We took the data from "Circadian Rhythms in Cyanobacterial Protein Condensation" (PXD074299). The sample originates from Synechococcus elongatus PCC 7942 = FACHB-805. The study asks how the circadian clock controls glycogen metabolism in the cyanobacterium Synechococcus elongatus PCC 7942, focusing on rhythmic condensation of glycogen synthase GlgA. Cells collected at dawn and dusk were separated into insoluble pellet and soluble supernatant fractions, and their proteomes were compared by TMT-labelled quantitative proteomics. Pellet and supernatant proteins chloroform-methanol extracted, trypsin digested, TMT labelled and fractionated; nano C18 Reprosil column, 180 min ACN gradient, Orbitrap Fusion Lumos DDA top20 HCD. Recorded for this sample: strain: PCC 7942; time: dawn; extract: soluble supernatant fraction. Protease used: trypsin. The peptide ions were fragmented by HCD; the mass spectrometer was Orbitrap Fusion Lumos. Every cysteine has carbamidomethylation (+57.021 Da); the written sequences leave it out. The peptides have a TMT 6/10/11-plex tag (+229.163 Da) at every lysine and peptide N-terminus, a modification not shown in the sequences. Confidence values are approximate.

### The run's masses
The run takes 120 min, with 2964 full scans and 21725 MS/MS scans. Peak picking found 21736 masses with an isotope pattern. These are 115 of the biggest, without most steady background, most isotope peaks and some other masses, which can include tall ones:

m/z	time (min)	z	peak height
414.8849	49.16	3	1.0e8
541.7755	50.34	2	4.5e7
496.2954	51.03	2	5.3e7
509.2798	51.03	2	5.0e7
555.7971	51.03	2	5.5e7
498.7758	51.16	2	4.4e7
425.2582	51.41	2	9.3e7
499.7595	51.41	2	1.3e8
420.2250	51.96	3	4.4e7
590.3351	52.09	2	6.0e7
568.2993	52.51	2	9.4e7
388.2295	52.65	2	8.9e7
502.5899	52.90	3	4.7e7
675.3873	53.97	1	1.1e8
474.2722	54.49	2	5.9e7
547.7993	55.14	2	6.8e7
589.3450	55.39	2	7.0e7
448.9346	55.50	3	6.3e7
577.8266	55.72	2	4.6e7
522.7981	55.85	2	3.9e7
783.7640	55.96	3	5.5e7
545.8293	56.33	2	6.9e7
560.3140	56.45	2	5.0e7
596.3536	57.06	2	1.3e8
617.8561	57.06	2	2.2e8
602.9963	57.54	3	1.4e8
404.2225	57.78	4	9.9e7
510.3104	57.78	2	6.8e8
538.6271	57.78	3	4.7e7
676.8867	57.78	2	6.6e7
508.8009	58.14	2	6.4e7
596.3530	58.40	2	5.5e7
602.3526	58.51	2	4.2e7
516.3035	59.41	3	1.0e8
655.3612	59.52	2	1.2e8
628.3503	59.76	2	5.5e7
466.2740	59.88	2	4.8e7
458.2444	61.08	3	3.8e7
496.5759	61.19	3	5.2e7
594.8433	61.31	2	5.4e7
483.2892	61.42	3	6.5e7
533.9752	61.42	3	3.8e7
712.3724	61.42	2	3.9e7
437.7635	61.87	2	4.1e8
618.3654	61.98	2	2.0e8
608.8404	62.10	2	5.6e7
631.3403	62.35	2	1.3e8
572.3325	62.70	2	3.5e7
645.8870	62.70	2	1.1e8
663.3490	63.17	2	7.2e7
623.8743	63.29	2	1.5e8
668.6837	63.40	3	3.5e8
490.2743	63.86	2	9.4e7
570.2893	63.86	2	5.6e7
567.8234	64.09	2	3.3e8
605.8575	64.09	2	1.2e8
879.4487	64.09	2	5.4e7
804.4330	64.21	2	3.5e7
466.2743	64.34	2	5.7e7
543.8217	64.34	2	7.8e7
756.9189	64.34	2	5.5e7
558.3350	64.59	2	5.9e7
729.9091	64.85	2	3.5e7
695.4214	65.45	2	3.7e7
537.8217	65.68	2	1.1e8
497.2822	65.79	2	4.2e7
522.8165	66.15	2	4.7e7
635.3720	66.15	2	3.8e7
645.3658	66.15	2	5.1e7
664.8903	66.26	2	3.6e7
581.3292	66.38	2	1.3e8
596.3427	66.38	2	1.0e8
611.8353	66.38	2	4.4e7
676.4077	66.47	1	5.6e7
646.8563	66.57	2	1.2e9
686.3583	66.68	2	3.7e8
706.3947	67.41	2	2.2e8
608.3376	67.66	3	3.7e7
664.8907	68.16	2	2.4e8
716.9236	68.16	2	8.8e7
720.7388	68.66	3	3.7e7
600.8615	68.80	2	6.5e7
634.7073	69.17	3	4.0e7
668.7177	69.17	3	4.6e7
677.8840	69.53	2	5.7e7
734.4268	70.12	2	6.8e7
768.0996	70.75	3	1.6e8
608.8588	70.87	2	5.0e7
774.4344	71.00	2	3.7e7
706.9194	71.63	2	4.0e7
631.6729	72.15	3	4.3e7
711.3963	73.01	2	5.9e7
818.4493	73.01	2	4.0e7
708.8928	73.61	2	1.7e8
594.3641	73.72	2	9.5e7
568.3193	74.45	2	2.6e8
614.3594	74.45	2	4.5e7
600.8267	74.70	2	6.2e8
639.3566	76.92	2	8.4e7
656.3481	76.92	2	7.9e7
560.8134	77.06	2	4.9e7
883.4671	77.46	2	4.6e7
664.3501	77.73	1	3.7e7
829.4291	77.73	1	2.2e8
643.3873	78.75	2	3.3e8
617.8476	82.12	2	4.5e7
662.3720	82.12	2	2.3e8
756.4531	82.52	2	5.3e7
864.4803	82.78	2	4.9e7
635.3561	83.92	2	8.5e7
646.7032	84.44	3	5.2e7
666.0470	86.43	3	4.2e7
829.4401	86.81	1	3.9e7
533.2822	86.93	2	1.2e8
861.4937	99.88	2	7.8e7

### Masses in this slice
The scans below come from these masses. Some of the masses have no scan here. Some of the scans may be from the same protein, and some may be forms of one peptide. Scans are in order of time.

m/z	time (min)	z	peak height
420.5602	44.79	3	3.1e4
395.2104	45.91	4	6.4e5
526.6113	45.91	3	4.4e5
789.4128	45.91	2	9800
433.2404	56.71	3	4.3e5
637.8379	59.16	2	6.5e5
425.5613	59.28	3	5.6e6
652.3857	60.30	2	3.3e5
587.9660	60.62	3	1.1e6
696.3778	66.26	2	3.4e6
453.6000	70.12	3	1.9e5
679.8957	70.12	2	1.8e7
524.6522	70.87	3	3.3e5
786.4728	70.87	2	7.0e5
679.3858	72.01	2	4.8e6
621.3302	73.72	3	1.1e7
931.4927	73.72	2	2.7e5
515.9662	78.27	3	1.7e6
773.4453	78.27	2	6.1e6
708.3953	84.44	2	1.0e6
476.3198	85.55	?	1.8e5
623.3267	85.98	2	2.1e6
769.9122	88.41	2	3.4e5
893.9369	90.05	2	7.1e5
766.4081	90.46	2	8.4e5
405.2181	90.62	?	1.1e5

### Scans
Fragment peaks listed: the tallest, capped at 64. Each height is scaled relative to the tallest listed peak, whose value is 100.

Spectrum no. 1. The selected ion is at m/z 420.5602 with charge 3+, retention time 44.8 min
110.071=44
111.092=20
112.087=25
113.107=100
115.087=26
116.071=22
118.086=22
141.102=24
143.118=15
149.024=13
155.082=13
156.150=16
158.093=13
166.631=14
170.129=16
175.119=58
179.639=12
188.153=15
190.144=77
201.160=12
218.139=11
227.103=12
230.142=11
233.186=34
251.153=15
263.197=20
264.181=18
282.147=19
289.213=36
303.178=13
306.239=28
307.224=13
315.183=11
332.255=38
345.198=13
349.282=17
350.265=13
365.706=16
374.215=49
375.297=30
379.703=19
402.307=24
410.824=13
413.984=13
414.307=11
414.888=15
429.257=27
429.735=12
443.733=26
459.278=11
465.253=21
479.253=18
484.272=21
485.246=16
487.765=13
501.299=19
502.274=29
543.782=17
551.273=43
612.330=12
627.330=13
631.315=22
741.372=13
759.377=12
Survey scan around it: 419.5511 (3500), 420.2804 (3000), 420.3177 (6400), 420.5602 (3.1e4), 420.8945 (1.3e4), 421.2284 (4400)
Peaks accounted for:
mz,ion
175.119,y1 +R
303.178,y2 +Q
374.215,y3 +A
502.274,y4 +Q
631.315,y5 +E
759.377,y6 +Q
345.198,b1 +D
501.299,b2 +R
251.153,b2(2+)
315.183,b3(2+) +Q
379.703,b4(2+) +E
443.733,b5(2+) +Q
479.253,b6(2+) +A
158.093,y1-NH3
485.246,y4-NH3
484.272,b2-NH3
612.330,b3-NH3
741.372,b4-NH3
414.888,parent-NH3(3+)
112.087,Imm-R-NH3
Leading candidate: DRQEQAQR
Estimated confidence: 99%
Protein: Uncharacterized protein (Synpcc7942_1013, Q31PH6)

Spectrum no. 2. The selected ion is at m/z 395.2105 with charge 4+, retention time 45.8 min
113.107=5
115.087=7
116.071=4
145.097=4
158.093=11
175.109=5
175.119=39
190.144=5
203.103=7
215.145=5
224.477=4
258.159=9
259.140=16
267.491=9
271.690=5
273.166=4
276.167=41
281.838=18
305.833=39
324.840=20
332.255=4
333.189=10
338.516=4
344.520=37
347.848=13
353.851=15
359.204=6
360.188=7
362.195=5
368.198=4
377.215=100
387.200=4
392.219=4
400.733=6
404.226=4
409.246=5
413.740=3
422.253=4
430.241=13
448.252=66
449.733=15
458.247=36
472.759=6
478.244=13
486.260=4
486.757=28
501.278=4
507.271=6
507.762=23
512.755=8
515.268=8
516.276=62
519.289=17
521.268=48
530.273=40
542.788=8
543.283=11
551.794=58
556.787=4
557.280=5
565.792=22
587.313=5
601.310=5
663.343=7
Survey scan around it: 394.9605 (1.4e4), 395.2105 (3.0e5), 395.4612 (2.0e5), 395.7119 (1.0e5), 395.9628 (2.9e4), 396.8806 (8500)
Peaks accounted for:
mz,ion
175.119,y1 +R
276.167,y2 +T
377.215,y3 +T
448.252,y4 +A
519.289,y5 +A
663.343,y7 +GS
271.690,b2(2+) +RR
224.477,b3(3+) +E
400.733,b4(2+) +E
267.491,b4(3+)
458.247,b5(2+) +D
305.833,b5(3+)
486.757,b6(2+) +G
324.840,b6(3+)
530.273,b7(2+) +S
353.851,b7(3+)
565.792,b8(2+) +A
601.310,b9(2+) +A
158.093,y1-NH3
258.159,y2-H2O
259.140,y2-NH3
359.204,y3-H2O
360.188,y3-NH3
430.241,y4-H2O
501.278,y5-H2O
392.219,b4-NH3(2+)
449.733,b5-NH3(2+)
478.244,b6-NH3(2+)
521.268,b7-H2O(2+)
556.787,b8-H2O(2+)
557.280,b8-NH3(2+)
175.109,int TT-CO
203.103,int TT
Leading candidate: RREEDGSAATTR
Estimated confidence: 99%
Protein: Lipoprotein (Synpcc7942_0820, Q31Q17)

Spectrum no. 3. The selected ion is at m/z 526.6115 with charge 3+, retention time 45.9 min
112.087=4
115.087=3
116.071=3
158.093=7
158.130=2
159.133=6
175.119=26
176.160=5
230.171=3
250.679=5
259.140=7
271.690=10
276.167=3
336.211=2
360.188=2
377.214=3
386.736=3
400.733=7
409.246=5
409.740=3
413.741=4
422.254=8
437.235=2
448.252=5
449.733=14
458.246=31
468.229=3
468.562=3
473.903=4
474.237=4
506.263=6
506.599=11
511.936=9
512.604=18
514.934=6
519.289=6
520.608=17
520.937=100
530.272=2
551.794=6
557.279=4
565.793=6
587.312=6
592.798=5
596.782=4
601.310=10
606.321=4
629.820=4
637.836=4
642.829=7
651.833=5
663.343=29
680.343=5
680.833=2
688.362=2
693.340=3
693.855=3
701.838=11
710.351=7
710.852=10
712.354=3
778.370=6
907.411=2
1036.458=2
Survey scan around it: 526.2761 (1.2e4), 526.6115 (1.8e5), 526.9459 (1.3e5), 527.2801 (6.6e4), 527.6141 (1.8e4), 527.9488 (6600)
The same neutral mass as scan 2, in a different charge state and at about the same time. Shared peaks include that scan's b8(2+), b9(2+), y1, y2, y3, y4, y5 and y7.
Peaks accounted for:
mz,ion
175.119,y1 +R
276.167,y2 +T
377.214,y3 +T
448.252,y4 +A
519.289,y5 +A
606.321,y6 +S
663.343,y7 +G
778.370,y8 +D
907.411,y9 +E
1036.458,y10 +E
596.782,y11(2+) +R
271.690,b2(2+) +RR
336.211,b3(2+) +E
400.733,b4(2+) +E
458.246,b5(2+) +D
530.272,b7(2+) +GS
565.793,b8(2+) +A
601.310,b9(2+) +A
651.833,b10(2+) +T
158.093,y1-NH3
259.140,y2-NH3
360.188,y3-NH3
449.733,b5-NH3(2+)
557.279,b8-NH3(2+)
592.798,b9-NH3(2+)
642.829,b10-H2O(2+)
520.608,parent-H2O(3+)
520.937,parent-NH3(3+)
112.087,Imm-R-NH3
230.171,tag ion
Leading candidate: RREEDGSAATTR
Estimated confidence: 99%
Protein: Lipoprotein (Synpcc7942_0820, Q31Q17)

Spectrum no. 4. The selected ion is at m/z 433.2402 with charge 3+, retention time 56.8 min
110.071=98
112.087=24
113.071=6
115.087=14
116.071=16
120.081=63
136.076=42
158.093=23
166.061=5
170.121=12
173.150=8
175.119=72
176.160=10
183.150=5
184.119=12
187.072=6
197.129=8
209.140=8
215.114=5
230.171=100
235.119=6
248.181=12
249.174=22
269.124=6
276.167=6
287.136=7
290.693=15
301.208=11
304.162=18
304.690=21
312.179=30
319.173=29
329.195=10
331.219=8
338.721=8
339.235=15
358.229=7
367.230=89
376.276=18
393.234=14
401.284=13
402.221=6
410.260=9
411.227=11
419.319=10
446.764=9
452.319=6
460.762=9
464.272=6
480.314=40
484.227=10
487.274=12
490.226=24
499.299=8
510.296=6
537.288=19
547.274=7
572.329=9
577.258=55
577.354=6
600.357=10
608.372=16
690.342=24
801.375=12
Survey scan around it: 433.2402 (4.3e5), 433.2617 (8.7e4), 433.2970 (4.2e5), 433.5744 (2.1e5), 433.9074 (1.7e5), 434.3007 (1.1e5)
Peaks accounted for:
mz,ion
175.119,y1 +R
304.162,y2 +E
490.226,y4 +GE
577.258,y5 +S
690.342,y6 +L
367.230,b1 +H
184.119,b1(2+)
480.314,b2 +L
608.372,b3 +Q
304.690,b3(2+)
158.093,y1-NH3
287.136,y2-NH3
801.375,y7-NH3
339.235,a1
452.319,a2
187.072,int GE
110.071,Imm-H
112.087,Imm-R-NH3
230.171,tag ion
Leading candidate: HLQLSGEER
Estimated confidence: 99%
Protein: Acyltransferase (Synpcc7942_1559, Q31MY0)

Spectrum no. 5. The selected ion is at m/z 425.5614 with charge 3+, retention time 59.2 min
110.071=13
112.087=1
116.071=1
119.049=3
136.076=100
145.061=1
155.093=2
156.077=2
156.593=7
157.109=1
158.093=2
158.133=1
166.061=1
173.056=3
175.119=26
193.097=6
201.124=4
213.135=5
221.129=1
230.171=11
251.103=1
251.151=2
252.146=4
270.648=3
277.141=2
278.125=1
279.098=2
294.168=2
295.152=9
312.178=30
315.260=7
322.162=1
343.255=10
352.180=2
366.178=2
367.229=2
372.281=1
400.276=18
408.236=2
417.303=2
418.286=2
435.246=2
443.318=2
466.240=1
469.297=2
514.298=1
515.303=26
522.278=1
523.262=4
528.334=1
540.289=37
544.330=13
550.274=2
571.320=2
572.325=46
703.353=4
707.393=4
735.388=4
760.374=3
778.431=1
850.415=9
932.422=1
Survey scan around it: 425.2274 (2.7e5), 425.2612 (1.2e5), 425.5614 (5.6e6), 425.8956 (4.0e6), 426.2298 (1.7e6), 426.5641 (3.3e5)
Peaks accounted for:
mz,ion
175.119,y1 +R
312.178,y2 +H
156.593,y2(2+)
213.135,y3(2+) +I
540.289,y4 +D
270.648,y4(2+)
703.353,y5 +Y
352.180,y5(2+)
760.374,y6 +G
932.422,y8 +GN[Deamidated]
343.255,b1 +I
400.276,b2 +G
515.303,b3 +N[Deamidated]
572.325,b4 +G
735.388,b5 +Y
850.415,b6 +D
157.109,y1-H2O
158.093,y1-NH3
294.168,y2-H2O
295.152,y2-NH3
408.236,y3-NH3
522.278,y4-H2O
523.262,y4-NH3
315.260,a1
372.281,a2
544.330,a4
707.393,a5
145.061,int GN[Deamidated]-CO
173.056,int GN[Deamidated]
251.103,int YD-CO
251.151,int IH
279.098,int YD
366.178,int DIH
110.071,Imm-H
112.087,Imm-R-NH3
136.076,Imm-Y
230.171,tag ion
Leading candidate: IGN[Deamidated]GYDIHR
Estimated confidence: 99%
Protein: 2-C-methyl-D-erythritol 2,4-cyclodiphosphate synthase (ispF, Q31P19)

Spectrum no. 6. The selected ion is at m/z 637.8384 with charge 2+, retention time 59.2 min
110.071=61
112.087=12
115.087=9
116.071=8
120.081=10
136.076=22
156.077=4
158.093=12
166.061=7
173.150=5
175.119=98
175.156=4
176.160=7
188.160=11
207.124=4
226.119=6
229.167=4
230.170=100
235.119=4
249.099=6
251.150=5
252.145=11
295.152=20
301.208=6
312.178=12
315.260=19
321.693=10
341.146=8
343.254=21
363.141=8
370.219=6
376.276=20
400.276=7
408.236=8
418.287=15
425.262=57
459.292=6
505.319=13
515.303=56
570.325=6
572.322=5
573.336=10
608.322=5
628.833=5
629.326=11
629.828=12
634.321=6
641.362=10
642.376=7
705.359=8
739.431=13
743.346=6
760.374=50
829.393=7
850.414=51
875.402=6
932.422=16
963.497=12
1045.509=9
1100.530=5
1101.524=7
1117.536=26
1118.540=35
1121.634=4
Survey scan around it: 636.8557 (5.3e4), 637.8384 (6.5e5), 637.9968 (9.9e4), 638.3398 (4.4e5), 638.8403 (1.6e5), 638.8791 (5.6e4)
The same neutral mass as scan 5, in a different charge state and at about the same time. The peaks in common include that scan's b2, b3, b4, b6, y1, y2, y6 and y8.
Peaks accounted for:
mz,ion
175.119,y1 +R
312.178,y2 +H
425.262,y3 +I
760.374,y6 +GYD
875.402,y7 +N[Deamidated]
932.422,y8 +G
343.254,b1 +I
400.276,b2 +G
515.303,b3 +N[Deamidated]
572.322,b4 +G
850.414,b6 +YD
963.497,b7 +I
158.093,y1-NH3
295.152,y2-NH3
408.236,y3-NH3
743.346,y6-NH3
315.260,a1
628.833,parent-H2O(2+)
629.326,parent-NH3(2+)
251.150,int IH
110.071,Imm-H
112.087,Imm-R-NH3
136.076,Imm-Y
230.170,tag ion
629.828,parent-NH3(2+) M+1
Leading candidate: IGN[Deamidated]GYDIHR
Estimated confidence: 99%
Protein: 2-C-methyl-D-erythritol 2,4-cyclodiphosphate synthase (ispF, Q31P19)

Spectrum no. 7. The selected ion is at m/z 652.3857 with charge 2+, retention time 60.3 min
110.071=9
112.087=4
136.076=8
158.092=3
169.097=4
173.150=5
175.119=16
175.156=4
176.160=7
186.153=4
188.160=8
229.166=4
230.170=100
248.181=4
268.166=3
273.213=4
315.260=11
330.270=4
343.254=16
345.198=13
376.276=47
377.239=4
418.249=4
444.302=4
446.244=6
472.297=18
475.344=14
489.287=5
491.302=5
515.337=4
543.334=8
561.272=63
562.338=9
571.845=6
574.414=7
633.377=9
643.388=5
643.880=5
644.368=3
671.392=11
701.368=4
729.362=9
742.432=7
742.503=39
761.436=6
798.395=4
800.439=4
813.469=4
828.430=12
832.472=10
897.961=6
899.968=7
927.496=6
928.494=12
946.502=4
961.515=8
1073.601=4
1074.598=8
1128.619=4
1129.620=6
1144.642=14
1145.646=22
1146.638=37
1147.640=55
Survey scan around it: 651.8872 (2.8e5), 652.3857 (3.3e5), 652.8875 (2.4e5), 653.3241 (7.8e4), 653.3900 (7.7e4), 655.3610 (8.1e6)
Peaks accounted for:
mz,ion
376.276,y1 +K
491.302,y2 +D
562.338,y3 +A
633.377,y4 +A
761.436,y5 +Q
832.472,y6 +A
961.515,y7 +E
343.254,b1 +L
472.297,b2 +E
543.334,b3 +A
671.392,b4 +Q
742.432,b5 +A
813.469,b6 +A
928.494,b7 +D
315.260,a1
444.302,a2
515.337,a3
230.170,tag ion
Leading candidate: LEAQAADK
Estimated confidence: 99%
Protein: Lysine--tRNA ligase (lysS, Q31KH4)
Looks chimeric with: DTDPAVVK, charge 2, m/z 651.89; its peaks: b2 446.244, y2 475.344, b3 561.272, y3 574.414, b5 729.362, y5 742.503, b6 828.430, b7 927.496

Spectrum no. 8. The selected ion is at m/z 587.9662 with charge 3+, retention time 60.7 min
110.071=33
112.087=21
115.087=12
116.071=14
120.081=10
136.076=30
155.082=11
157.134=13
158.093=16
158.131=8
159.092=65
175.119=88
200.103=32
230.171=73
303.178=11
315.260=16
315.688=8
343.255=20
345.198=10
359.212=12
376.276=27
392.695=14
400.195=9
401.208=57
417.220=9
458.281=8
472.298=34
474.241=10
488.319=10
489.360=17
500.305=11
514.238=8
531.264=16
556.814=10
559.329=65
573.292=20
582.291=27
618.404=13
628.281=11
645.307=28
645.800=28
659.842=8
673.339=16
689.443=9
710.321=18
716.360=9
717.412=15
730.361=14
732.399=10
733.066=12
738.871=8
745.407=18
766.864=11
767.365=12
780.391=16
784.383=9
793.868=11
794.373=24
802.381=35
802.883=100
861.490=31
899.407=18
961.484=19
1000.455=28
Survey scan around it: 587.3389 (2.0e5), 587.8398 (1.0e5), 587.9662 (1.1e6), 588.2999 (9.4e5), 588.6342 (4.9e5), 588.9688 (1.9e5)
Peaks accounted for:
mz,ion
175.119,y1 +R
303.178,y2 +Q
417.220,y3 +N
531.264,y4 +N
645.307,y5 +N
401.208,y6(2+) +R
645.800,y10(2+)
710.321,y11(2+) +E
343.255,b1 +I
472.298,b2 +E
559.329,b3 +S
745.407,b4 +W
961.484,b6 +TD
673.339,b9(2+) +RNN
730.361,b10(2+) +N
158.093,y1-NH3
400.195,y3-NH3
514.238,y4-NH3
628.281,y5-NH3
784.383,y6-NH3
392.695,y6-NH3(2+)
899.407,y7-NH3
1000.455,y8-NH3
315.260,a1
717.412,a4
582.291,parent-NH3(3+)
112.087,Imm-R-NH3
159.092,Imm-W
230.171,tag ion
Leading candidate: IESWTDRNNNQR
Estimated confidence: 99%
Protein: Single-stranded DNA-binding protein (Synpcc7942_0301, Q31RI6)

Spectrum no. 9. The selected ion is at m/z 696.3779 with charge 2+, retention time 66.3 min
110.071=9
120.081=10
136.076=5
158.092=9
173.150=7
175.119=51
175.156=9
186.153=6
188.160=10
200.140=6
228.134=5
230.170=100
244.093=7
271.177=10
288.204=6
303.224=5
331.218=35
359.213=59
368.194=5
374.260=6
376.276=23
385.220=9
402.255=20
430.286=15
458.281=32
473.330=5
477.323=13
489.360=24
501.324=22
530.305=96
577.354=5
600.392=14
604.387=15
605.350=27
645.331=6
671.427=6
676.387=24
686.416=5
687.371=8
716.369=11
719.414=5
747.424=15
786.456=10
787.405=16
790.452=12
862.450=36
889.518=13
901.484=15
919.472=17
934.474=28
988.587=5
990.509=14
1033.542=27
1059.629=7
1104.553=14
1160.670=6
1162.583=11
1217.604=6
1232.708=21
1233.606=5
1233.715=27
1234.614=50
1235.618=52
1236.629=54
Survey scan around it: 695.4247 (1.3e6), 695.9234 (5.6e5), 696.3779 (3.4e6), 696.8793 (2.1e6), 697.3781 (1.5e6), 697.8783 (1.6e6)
Peaks accounted for:
mz,ion
175.119,y1 +R
288.204,y2 +L
530.305,y5 +GAN
645.331,y6 +D
716.369,y7 +A
787.405,y8 +A
934.474,y9 +F
1033.542,y10 +V
359.213,b1 +E
458.281,b2 +V
605.350,b3 +F
676.387,b4 +A
747.424,b5 +A
862.450,b6 +D
919.472,b7 +G
990.509,b8 +A
1104.553,b9 +N
158.092,y1-NH3
271.177,y2-NH3
385.220,y3-NH3
331.218,a1
430.286,a2
577.354,a3
687.371,parent-H2O(2+)
200.140,int NL-CO
228.134,int NL
244.093,int ADG
120.081,Imm-F
230.170,tag ion
Leading candidate: EVFAADGANLR
Estimated confidence: 99%
Protein: Probable ferredoxin (Synpcc7942_0698, Q31QD9)

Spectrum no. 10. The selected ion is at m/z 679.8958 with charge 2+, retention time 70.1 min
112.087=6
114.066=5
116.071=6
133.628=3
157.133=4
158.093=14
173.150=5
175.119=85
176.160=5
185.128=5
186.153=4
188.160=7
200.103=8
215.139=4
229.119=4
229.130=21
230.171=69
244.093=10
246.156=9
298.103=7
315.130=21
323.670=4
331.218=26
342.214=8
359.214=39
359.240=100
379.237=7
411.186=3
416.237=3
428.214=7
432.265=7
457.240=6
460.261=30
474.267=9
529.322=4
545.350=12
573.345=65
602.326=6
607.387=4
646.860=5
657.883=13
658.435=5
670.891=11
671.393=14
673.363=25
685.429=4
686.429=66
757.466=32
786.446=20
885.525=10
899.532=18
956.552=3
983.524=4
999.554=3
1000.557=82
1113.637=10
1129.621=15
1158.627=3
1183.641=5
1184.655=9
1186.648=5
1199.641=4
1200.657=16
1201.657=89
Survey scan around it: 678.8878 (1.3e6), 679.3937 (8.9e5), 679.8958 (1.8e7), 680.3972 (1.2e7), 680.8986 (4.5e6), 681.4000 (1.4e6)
Peaks accounted for:
mz,ion
175.119,y1 +R
246.156,y2 +A
359.240,y3 +L
474.267,y4 +D
602.326,y5 +Q
673.363,y6 +A
786.446,y7 +I
899.532,y8 +L
359.214,b1 +E
460.261,b2 +T
573.345,b3 +L
686.429,b4 +I
757.466,b5 +A
885.525,b6 +Q
1000.557,b7 +D
1113.637,b8 +L
158.093,y1-NH3
229.130,y2-NH3
342.214,y3-NH3
457.240,y4-NH3
983.524,b7-NH3
331.218,a1
432.265,a2
545.350,a3
658.435,a4
670.891,parent-H2O(2+)
157.133,int IA-CO
185.128,int IA
200.103,int AQ
215.139,int TL
229.119,int DL
244.093,int QD
315.130,int AQD
428.214,int IAQD
112.087,Imm-R-NH3
230.171,tag ion
671.393,parent-H2O(2+) M+1
Leading candidate: ETLIAQDLAR
Estimated confidence: 99%
Protein: Probable ferredoxin (Synpcc7942_0698, Q31QD9)

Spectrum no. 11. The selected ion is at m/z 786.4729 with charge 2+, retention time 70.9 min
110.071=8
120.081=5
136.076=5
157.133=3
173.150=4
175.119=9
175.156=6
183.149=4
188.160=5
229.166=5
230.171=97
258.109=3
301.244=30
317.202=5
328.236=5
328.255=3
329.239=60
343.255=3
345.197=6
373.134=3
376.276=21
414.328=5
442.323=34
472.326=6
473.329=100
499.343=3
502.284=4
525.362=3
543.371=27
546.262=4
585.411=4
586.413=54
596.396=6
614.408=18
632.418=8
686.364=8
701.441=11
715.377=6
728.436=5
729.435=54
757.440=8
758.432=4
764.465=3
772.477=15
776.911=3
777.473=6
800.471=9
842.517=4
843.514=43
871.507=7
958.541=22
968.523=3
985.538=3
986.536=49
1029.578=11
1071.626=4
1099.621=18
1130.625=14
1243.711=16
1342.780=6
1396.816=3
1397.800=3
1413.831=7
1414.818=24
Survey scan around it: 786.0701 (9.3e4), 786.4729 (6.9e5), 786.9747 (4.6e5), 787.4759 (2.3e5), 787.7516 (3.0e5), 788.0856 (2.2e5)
Peaks accounted for:
mz,ion
376.276,y1 +K
473.329,y2 +P
586.413,y3 +L
701.441,y4 +D
772.477,y5 +A
843.514,y6 +A
958.541,y7 +N[Deamidated]
1029.578,y8 +A
1130.625,y9 +T
1243.711,y10 +L
329.239,b1 +V
442.323,b2 +L
543.371,b3 +T
614.408,b4 +A
729.435,b5 +N[Deamidated]
800.471,b6 +A
871.507,b7 +A
986.536,b8 +D
1099.621,b9 +L
525.362,b3-H2O
596.396,b4-H2O
968.523,b8-H2O
301.244,a1
414.328,a2
1071.626,a9
777.473,parent-H2O(2+)
258.109,int AN[Deamidated]A
373.134,int N[Deamidated]AAD
230.171,tag ion
Leading candidate: VLTAN[Deamidated]AADLPK
Estimated confidence: 99%
Protein: Large ribosomal subunit protein bL21 (rplU, Q9Z3H5)

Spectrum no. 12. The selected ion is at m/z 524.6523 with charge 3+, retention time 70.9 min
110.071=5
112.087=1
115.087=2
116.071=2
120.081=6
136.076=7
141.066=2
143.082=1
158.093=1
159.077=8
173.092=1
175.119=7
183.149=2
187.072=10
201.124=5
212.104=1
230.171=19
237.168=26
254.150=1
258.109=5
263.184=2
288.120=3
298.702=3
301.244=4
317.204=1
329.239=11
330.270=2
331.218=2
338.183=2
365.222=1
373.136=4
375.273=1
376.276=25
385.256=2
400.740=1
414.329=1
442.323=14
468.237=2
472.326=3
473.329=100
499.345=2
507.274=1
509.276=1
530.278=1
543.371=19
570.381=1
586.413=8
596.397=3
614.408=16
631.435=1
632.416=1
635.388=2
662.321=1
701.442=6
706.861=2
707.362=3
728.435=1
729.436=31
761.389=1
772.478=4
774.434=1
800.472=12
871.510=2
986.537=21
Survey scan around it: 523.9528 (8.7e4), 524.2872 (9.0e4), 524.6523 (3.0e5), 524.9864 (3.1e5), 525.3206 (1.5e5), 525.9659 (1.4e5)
The same neutral mass as scan 11, in a different charge state and at about the same time. The peaks in common include scan 11's b6, b7, b8, y1, y2, y3, y4 and y5.
Peaks accounted for:
mz,ion
376.276,y1 +K
473.329,y2 +P
237.168,y2(2+)
586.413,y3 +L
701.442,y4 +D
772.478,y5 +A
329.239,b1 +V
442.323,b2 +L
543.371,b3 +T
614.408,b4 +A
729.436,b5 +N[Deamidated]
800.472,b6 +A
871.510,b7 +A
986.537,b8 +D
596.397,b4-H2O
301.244,a1
414.329,a2
115.087,int AA-CO
143.082,int AA
159.077,int AN[Deamidated]-CO
173.092,int TA
187.072,int AN[Deamidated]
258.109,int AN[Deamidated]A
288.120,int TAN[Deamidated]
373.136,int N[Deamidated]AAD
230.171,tag ion
Leading candidate: VLTAN[Deamidated]AADLPK
Estimated confidence: 99%
Protein: Large ribosomal subunit protein bL21 (rplU, Q9Z3H5)

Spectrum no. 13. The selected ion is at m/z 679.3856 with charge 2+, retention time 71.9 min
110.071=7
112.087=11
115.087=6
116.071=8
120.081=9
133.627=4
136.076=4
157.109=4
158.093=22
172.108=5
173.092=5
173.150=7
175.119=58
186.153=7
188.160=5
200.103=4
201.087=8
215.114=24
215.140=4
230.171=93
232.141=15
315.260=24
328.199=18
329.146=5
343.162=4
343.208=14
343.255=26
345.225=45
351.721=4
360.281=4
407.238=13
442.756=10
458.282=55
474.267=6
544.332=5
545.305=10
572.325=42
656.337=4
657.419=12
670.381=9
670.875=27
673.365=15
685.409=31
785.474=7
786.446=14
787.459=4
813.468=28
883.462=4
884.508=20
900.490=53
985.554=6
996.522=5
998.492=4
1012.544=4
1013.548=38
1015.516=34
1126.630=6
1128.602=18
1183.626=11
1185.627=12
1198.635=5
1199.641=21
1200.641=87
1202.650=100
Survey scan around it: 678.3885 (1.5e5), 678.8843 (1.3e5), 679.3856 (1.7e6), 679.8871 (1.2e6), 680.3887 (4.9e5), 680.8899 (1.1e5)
Peaks accounted for:
mz,ion
175.119,y1 +R
232.141,y2 +G
345.225,y3 +L
474.267,y4 +E
545.305,y5 +A
673.365,y6 +Q
786.446,y7 +L
900.490,y8 +N
1015.516,y9 +D
343.255,b1 +L
458.282,b2 +D
572.325,b3 +N
685.409,b4 +L
813.468,b5 +Q
884.508,b6 +A
1013.548,b7 +E
1126.630,b8 +L
157.109,y1-H2O
158.093,y1-NH3
215.114,y2-NH3
328.199,y3-NH3
656.337,y6-NH3
883.462,y8-NH3
998.492,y9-NH3
996.522,b7-NH3
315.260,a1
544.332,a3
657.419,a4
785.474,a5
985.554,a7
670.381,parent-H2O(2+)
670.875,parent-NH3(2+)
172.108,int QA-CO
173.092,int AE-CO
200.103,int QA
201.087,int AE
329.146,int QAE
343.162,int DNL
112.087,Imm-R-NH3
230.171,tag ion
787.459,y7 M+1
Leading candidate: LDNLQAELGR
Estimated confidence: 99%
Protein: Long-chain acyl-[acyl-carrier-protein] reductase (Synpcc7942_1594, Q54765)

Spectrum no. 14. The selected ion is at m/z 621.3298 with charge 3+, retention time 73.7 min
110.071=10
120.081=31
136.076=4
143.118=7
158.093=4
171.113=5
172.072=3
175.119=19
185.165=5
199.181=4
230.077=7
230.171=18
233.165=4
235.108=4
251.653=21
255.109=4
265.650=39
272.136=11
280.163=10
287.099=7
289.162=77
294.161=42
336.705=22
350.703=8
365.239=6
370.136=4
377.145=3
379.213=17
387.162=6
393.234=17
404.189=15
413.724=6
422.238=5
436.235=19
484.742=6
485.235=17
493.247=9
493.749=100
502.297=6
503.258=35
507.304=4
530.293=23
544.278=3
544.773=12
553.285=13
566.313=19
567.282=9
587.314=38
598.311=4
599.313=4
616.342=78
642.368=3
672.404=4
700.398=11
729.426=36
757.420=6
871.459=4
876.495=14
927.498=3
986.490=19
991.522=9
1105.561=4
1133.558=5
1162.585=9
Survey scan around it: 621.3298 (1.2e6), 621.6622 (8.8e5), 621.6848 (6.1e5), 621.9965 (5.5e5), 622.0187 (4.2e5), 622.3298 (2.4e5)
Peaks accounted for:
mz,ion
175.119,y1 +R
289.162,y2 +N
404.189,y3 +D
503.258,y4 +V
616.342,y5 +L
729.426,y6 +I
876.495,y7 +F
991.522,y8 +D
1105.561,y9 +N
553.285,y9(2+)
1162.585,y10 +G
393.234,b1 +Y
530.293,b2 +H
265.650,b2(2+)
587.314,b3 +G
294.161,b3(2+)
700.398,b4 +L
350.703,b4(2+)
757.420,b5 +G
379.213,b5(2+)
871.459,b6 +N
436.235,b6(2+)
986.490,b7 +D
493.749,b7(2+)
1133.558,b8 +F
567.282,b8(2+)
158.093,y1-NH3
272.136,y2-NH3
387.162,y3-NH3
599.313,y5-NH3
544.278,y9-H2O(2+)
544.773,y9-NH3(2+)
484.742,b7-H2O(2+)
365.239,a1
502.297,a2
672.404,a4
143.118,int GL-CO
171.113,int GL
172.072,int GN
230.077,int ND
287.099,int GND
377.145,int NDF
110.071,Imm-H
120.081,Imm-F
136.076,Imm-Y
230.171,tag ion
Leading candidate: YHGLGNDFILVDNR
Estimated confidence: 99%
Protein: Diaminopimelate epimerase (dapF, Q31LW2)

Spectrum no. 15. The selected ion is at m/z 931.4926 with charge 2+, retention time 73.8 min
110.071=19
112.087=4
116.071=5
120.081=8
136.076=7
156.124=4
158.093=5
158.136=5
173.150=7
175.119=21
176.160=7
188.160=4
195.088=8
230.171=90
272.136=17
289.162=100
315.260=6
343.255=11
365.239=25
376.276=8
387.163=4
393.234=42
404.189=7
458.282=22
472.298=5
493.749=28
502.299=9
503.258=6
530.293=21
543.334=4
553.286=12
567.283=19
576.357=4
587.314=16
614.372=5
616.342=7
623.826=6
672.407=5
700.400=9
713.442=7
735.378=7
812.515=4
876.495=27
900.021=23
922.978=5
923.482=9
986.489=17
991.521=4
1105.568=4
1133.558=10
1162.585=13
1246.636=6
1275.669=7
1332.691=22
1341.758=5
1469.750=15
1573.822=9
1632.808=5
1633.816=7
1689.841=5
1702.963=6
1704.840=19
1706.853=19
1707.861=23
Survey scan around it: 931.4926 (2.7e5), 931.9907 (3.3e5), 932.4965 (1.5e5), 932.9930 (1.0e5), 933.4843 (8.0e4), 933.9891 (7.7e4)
Same neutral mass as scan 14, at another charge and at about the same time. Shared peaks include scan 14's y3, y4, y5, y7, y8, y9, y9(2+) and y10.
Peaks accounted for:
mz,ion
175.119,y1 +R
289.162,y2 +N
404.189,y3 +D
503.258,y4 +V
616.342,y5 +L
876.495,y7 +FI
991.521,y8 +D
1105.568,y9 +N
553.286,y9(2+)
1162.585,y10 +G
1275.669,y11 +L
1332.691,y12 +G
1469.750,y13 +H
735.378,y13(2+)
393.234,b1 +Y
530.293,b2 +H
587.314,b3 +G
700.400,b4 +L
986.489,b7 +GND
493.749,b7(2+)
1133.558,b8 +F
567.283,b8(2+)
1246.636,b9 +I
623.826,b9(2+)
1573.822,b12 +LVD
158.093,y1-NH3
272.136,y2-NH3
387.163,y3-NH3
365.239,a1
502.299,a2
672.407,a4
922.978,parent-NH3(2+)
195.088,int HG
110.071,Imm-H
112.087,Imm-R-NH3
120.081,Imm-F
136.076,Imm-Y
230.171,tag ion
923.482,parent-NH3(2+) M+1
Leading candidate: YHGLGNDFILVDNR
Estimated confidence: 99%
Protein: Diaminopimelate epimerase (dapF, Q31LW2)

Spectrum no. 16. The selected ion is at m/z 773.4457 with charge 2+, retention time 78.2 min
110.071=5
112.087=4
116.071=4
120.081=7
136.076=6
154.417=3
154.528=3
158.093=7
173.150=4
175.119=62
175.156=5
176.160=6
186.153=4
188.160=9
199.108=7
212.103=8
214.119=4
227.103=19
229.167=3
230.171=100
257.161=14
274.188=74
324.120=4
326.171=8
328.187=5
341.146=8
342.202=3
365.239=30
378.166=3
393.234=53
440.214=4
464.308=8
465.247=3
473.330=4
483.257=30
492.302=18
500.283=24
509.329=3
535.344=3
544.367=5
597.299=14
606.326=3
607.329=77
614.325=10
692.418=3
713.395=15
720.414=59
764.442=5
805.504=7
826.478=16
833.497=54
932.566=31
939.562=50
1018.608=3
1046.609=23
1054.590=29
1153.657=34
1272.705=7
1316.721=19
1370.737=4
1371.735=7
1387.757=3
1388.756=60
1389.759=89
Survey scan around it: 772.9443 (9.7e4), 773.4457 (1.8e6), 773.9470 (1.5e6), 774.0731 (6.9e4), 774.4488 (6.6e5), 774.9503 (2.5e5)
Peaks accounted for:
mz,ion
175.119,y1 +R
274.188,y2 +V
500.283,y4 +PE
614.325,y5 +N
713.395,y6 +V
826.478,y7 +I
939.562,y8 +L
1054.590,y9 +D
1153.657,y10 +V
393.234,b1 +Y
492.302,b2 +V
607.329,b3 +D
720.414,b4 +L
833.497,b5 +I
932.566,b6 +V
1046.609,b7 +N
1272.705,b9 +PE
158.093,y1-NH3
257.161,y2-NH3
483.257,y4-NH3
597.299,y5-NH3
365.239,a1
464.308,a2
692.418,a4
805.504,a5
1018.608,a7
764.442,parent-H2O(2+)
199.108,int PE-CO
212.103,int NP
214.119,int VN
227.103,int PE
326.171,int PEV
328.187,int VDL
341.146,int NPE
342.202,int DLI
440.214,int VNPE
112.087,Imm-R-NH3
136.076,Imm-Y
230.171,tag ion
Leading candidate: YVDLIVNPEVR
Estimated confidence: 99%
Protein: Lysine--tRNA ligase (lysS, Q31KH4)

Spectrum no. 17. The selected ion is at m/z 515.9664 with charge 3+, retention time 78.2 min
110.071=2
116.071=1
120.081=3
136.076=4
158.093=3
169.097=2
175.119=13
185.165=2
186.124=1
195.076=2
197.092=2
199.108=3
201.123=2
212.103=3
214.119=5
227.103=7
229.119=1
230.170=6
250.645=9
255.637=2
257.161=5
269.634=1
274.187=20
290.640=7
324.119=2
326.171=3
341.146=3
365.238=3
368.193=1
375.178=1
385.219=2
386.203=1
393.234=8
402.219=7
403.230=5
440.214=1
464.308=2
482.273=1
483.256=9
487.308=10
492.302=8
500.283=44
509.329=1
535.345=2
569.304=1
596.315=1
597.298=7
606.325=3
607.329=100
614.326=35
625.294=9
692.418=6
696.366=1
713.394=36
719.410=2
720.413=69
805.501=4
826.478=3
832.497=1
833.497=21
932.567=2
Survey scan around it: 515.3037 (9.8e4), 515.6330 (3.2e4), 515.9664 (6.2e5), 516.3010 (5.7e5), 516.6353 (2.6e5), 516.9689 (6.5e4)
The same neutral mass as scan 16, at another charge and at about the same time. The peaks in common include that scan's b5, b6, y1, y2, y4, y5, y6 and y7.
Peaks accounted for:
mz,ion
175.119,y1 +R
274.187,y2 +V
403.230,y3 +E
500.283,y4 +P
250.645,y4(2+)
614.326,y5 +N
713.394,y6 +V
826.478,y7 +I
393.234,b1 +Y
492.302,b2 +V
607.329,b3 +D
720.413,b4 +L
833.497,b5 +I
932.567,b6 +V
158.093,y1-NH3
257.161,y2-NH3
385.219,y3-H2O
386.203,y3-NH3
482.273,y4-H2O
483.256,y4-NH3
596.315,y5-H2O
597.298,y5-NH3
696.366,y6-NH3
365.238,a1
464.308,a2
692.418,a4
805.501,a5
186.124,int VN-CO
199.108,int PE-CO
201.123,int DL-CO
212.103,int NP
214.119,int VN
227.103,int PE
229.119,int DL
326.171,int PEV
341.146,int NPE
440.214,int VNPE
136.076,Imm-Y
230.170,tag ion
Leading candidate: YVDLIVNPEVR
Estimated confidence: 99%
Protein: Lysine--tRNA ligase (lysS, Q31KH4)

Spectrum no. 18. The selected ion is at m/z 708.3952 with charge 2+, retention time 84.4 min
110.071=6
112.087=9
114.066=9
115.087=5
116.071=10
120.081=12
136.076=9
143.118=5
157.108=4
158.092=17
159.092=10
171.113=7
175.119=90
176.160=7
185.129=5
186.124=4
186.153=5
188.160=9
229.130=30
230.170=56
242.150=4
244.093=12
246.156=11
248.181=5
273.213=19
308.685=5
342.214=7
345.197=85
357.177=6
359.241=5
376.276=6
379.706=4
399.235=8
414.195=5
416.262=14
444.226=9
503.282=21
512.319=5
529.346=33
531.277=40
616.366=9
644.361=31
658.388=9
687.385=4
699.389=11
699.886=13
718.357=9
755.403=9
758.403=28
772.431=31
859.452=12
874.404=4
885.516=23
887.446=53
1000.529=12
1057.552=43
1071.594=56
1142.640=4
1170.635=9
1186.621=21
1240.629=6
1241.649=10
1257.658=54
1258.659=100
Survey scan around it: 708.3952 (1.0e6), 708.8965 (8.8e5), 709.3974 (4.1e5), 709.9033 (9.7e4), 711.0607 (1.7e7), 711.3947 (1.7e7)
Peaks accounted for:
mz,ion
175.119,y1 +R
246.156,y2 +A
359.241,y3 +L
416.262,y4 +G
529.346,y5 +L
658.388,y6 +E
772.431,y7 +N
885.516,y8 +I
1071.594,y9 +W
345.197,b1 +D
531.277,b2 +W
644.361,b3 +I
758.403,b4 +N
887.446,b5 +E
1000.529,b6 +L
1057.552,b7 +G
1170.635,b8 +L
157.108,y1-H2O
158.092,y1-NH3
229.130,y2-NH3
342.214,y3-NH3
399.235,y4-NH3
512.319,y5-NH3
755.403,y7-NH3
503.282,a2
616.366,a3
859.452,a5
1142.640,a8
699.389,parent-H2O(2+)
699.886,parent-NH3(2+)
143.118,int LG-CO
171.113,int LG
185.129,int LA
242.150,int GLA
244.093,int NE
357.177,int INE
414.195,int NELG
112.087,Imm-R-NH3
159.092,Imm-W
230.170,tag ion
Leading candidate: DWINELGLAR
Estimated confidence: 99%
Protein: Phasin family protein (Synpcc7942_2355, Q31KN4)

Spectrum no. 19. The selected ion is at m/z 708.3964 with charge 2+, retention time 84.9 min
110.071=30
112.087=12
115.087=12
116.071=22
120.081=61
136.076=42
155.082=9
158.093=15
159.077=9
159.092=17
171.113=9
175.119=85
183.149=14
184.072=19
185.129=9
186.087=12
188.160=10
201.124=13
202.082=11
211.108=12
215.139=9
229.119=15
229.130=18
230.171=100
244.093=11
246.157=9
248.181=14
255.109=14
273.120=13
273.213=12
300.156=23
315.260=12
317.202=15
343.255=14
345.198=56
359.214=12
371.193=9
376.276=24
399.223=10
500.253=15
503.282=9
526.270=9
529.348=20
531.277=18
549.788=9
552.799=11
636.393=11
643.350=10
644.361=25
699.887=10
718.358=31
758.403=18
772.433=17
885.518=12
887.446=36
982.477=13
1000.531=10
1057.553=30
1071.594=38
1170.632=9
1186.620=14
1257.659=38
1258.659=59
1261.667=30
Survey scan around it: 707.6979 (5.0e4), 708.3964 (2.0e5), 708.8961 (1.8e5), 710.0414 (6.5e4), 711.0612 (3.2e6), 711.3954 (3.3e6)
Same precursor as scan 18. Recurring here: that scan's b7, b8, y1, y2, y5, y7, y8 and y9.
Peaks accounted for:
mz,ion
175.119,y1 +R
246.157,y2 +A
529.348,y5 +LGL
772.433,y7 +NE
885.518,y8 +I
1071.594,y9 +W
345.198,b1 +D
531.277,b2 +W
644.361,b3 +I
758.403,b4 +N
887.446,b5 +E
1000.531,b6 +L
1057.553,b7 +G
1170.632,b8 +L
158.093,y1-NH3
229.130,y2-NH3
317.202,a1
503.282,a2
699.887,parent-NH3(2+)
300.156,int ELG
112.087,Imm-R-NH3
159.092,Imm-W
230.171,tag ion
Leading candidate: DWINELGLAR
Estimated confidence: 99%
Protein: Phasin family protein (Synpcc7942_2355, Q31KN4)

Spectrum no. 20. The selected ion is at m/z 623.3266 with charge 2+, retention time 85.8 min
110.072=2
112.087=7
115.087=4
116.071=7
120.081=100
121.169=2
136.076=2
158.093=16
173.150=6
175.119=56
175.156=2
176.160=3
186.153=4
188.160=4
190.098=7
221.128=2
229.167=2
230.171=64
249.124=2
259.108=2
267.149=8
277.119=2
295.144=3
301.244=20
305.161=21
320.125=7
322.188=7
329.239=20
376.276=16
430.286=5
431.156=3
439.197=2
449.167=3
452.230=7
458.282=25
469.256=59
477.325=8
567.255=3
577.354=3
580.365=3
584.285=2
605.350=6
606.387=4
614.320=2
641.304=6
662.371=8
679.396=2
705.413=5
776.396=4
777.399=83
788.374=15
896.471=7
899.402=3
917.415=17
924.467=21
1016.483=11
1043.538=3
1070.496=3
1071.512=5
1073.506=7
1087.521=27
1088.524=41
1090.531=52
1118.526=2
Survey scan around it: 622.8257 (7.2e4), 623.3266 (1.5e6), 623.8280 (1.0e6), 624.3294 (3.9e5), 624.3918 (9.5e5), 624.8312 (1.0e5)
Peaks accounted for:
mz,ion
175.119,y1 +R
322.188,y2 +F
469.256,y3 +F
584.285,y4 +D
641.304,y5 +G
788.374,y6 +F
917.415,y7 +E
329.239,b1 +V
458.282,b2 +E
605.350,b3 +F
662.371,b4 +G
777.399,b5 +D
924.467,b6 +F
158.093,y1-NH3
305.161,y2-NH3
452.230,y3-NH3
567.255,y4-NH3
899.402,y7-H2O
301.244,a1
430.286,a2
577.354,a3
896.471,a6
614.320,parent-H2O(2+)
249.124,int EF-CO
259.108,int EF-H2O
267.149,int FF-CO
277.119,int EF
295.144,int FF
320.125,int FGD
449.167,int EFGD
112.087,Imm-R-NH3
120.081,Imm-F
230.171,tag ion
Leading candidate: VEFGDFFR
Estimated confidence: 99%
Protein: Glycerophosphoryl diester phosphodiesterase membrane domain-containing protein (Synpcc7942_0383, Q31RA4)

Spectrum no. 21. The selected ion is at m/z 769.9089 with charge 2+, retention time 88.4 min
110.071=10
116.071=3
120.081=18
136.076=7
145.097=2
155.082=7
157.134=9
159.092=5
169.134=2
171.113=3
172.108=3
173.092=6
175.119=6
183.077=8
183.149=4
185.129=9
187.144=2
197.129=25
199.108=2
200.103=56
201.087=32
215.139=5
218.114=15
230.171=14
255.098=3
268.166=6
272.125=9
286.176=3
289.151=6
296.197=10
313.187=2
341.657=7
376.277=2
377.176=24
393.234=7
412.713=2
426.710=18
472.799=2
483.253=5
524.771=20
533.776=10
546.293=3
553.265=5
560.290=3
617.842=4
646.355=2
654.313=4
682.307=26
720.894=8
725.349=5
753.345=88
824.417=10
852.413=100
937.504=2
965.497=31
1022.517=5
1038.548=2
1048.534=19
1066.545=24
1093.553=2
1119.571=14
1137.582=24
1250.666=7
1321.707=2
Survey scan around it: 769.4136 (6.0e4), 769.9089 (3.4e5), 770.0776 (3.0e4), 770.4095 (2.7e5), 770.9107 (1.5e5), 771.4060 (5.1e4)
Peaks accounted for:
mz,ion
218.114,y2 +QA
289.151,y3 +A
393.234,b1 +Y
553.265,b2 +C
682.307,b3 +E
753.345,b4 +A
852.413,b5 +V
965.497,b6 +L
1066.545,b7 +T
1137.582,b8 +A
1250.666,b9 +I
1321.707,b10 +A
200.103,y2-H2O
201.087,y2-NH3
272.125,y3-NH3
1048.534,b7-H2O
1119.571,b8-H2O
654.313,a3
725.349,a4
824.417,a5
937.504,a6
1038.548,a7
145.097,int TA-CO
155.082,int TA-H2O
157.134,int AI-CO
171.113,int AV
173.092,int TA
185.129,int AI
187.144,int LT-CO
197.129,int LT-H2O
215.139,int LT
268.166,int LTA-H2O
286.176,int LTA
313.187,int IAQ
136.076,Imm-Y
230.171,tag ion
Leading candidate: YCEAVLTAIAQA
Estimated confidence: 99%
Protein: Uncharacterized protein (Synpcc7942_1350, Q31NI9)

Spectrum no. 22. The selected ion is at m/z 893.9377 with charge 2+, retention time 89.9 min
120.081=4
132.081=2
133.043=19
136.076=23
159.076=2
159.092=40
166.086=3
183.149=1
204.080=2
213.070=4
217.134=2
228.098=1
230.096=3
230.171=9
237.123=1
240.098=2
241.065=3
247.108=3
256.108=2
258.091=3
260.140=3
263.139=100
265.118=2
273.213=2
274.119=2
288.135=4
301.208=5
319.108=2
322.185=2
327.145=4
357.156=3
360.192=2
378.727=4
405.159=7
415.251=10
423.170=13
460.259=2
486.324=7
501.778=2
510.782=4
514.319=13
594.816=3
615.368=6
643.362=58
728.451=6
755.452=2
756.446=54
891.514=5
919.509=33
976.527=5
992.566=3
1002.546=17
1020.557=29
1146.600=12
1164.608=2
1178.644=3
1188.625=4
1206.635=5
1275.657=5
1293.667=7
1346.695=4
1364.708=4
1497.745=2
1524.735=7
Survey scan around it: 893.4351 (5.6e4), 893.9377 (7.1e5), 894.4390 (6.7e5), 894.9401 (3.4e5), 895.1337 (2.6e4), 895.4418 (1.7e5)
Peaks accounted for:
mz,ion
166.086,y1 +F
263.139,y2 +P
423.170,y3 +C
301.208,b1 +A
415.251,b2 +N
514.319,b3 +V
643.362,b4 +E
756.446,b5 +I
919.509,b6 +Y
1020.557,b7 +T
1206.635,b8 +W
1293.667,b9 +S
1364.708,b10 +A
1524.735,b11 +C
405.159,y3-H2O
1002.546,b7-H2O
1188.625,b8-H2O
1275.657,b9-H2O
1346.695,b10-H2O
273.213,a1
486.324,a3
615.368,a4
728.451,a5
891.514,a6
992.566,a7
1178.644,a8
159.076,int SA
230.096,int CP-CO
237.123,int YT-CO
247.108,int YT-H2O
256.108,int WS-H2O
258.091,int CP
260.140,int TW-CO
265.118,int YT
274.119,int WS
288.135,int TW
319.108,int SAC
120.081,Imm-F
133.043,Imm-C(cam)
136.076,Imm-Y
159.092,Imm-W
230.171,tag ion
Leading candidate: ANVEIYTWSACPF
Estimated confidence: 99%
Protein: Glutaredoxin (Synpcc7942_2323, Q31KR6)

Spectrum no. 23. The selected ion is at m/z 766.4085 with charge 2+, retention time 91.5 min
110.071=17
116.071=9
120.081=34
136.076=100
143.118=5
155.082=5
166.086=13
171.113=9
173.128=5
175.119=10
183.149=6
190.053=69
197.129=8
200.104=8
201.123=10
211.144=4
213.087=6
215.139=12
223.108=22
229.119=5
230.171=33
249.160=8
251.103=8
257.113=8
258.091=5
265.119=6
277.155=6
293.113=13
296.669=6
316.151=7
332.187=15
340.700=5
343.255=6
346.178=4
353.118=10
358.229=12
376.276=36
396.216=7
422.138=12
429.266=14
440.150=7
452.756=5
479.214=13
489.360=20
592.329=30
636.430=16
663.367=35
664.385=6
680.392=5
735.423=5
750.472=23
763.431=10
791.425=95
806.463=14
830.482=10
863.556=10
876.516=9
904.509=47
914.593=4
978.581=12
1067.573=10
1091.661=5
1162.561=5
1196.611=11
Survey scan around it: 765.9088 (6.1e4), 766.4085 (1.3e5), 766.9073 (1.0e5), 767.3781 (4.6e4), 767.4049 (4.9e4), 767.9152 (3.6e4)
Peaks accounted for: no assignments
Leading candidate: none found

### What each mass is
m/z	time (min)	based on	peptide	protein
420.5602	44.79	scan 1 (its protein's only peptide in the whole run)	DRQEQAQR	Uncharacterized protein (Q31PH6) (rests on one peptide)
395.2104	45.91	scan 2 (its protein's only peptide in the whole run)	RREEDGSAATTR	Lipoprotein (Q31Q17) (rests on one peptide)
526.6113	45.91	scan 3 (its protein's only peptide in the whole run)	RREEDGSAATTR	Lipoprotein (Q31Q17) (rests on one peptide)
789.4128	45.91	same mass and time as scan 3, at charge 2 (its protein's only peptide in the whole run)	RREEDGSAATTR	Lipoprotein (Q31Q17) (rests on one peptide)
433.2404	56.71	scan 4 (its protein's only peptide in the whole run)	HLQLSGEER	Acyltransferase (Q31MY0) (rests on one peptide)
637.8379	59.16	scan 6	IGN[Deamidated]GYDIHR	ispF
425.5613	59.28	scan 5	IGN[Deamidated]GYDIHR	ispF
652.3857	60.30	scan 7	LEAQAADK	lysS
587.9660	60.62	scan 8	IESWTDRNNNQR	Single-stranded DNA-binding protein (Q31RI6)
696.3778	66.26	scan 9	EVFAADGANLR	Probable ferredoxin (Q31QD9)
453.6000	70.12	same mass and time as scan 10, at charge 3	ETLIAQDLAR	Probable ferredoxin (Q31QD9)
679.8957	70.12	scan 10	ETLIAQDLAR	Probable ferredoxin (Q31QD9)
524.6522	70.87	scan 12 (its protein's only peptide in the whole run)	VLTAN[Deamidated]AADLPK	rplU (rests on one peptide)
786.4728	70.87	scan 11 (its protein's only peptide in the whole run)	VLTAN[Deamidated]AADLPK	rplU (rests on one peptide)
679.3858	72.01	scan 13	LDNLQAELGR	Synpcc7942_1594
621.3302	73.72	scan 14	YHGLGNDFILVDNR	dapF
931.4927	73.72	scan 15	YHGLGNDFILVDNR	dapF
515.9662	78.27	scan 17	YVDLIVNPEVR	lysS
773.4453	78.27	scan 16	YVDLIVNPEVR	lysS
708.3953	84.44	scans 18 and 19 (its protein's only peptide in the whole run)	DWINELGLAR	Phasin family protein (Q31KN4) (rests on one peptide)
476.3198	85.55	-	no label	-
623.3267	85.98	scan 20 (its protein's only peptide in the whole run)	VEFGDFFR	Glycerophosphoryl diester phosphodiesterase membrane domain-containing protein (Q31RA4) (rests on one peptide)
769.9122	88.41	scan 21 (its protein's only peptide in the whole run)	YCEAVLTAIAQA	Uncharacterized protein (Q31NI9) (rests on one peptide)
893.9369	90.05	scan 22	ANVEIYTWSACPF	Glutaredoxin (Q31KR6)
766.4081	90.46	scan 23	no label	-
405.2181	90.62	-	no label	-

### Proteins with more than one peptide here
- Scans 7, 16 and 17: 2 peptides of Lysine--tRNA ligase (lysS, Q31KH4). These scans cover residues 163-173 and 432-439 of its 504 residues.
- Scans 9 and 10: 2 peptides of Probable ferredoxin (Synpcc7942_0698, Q31QD9). These scans cover residues 12-22 and 106-115 of its 144 residues.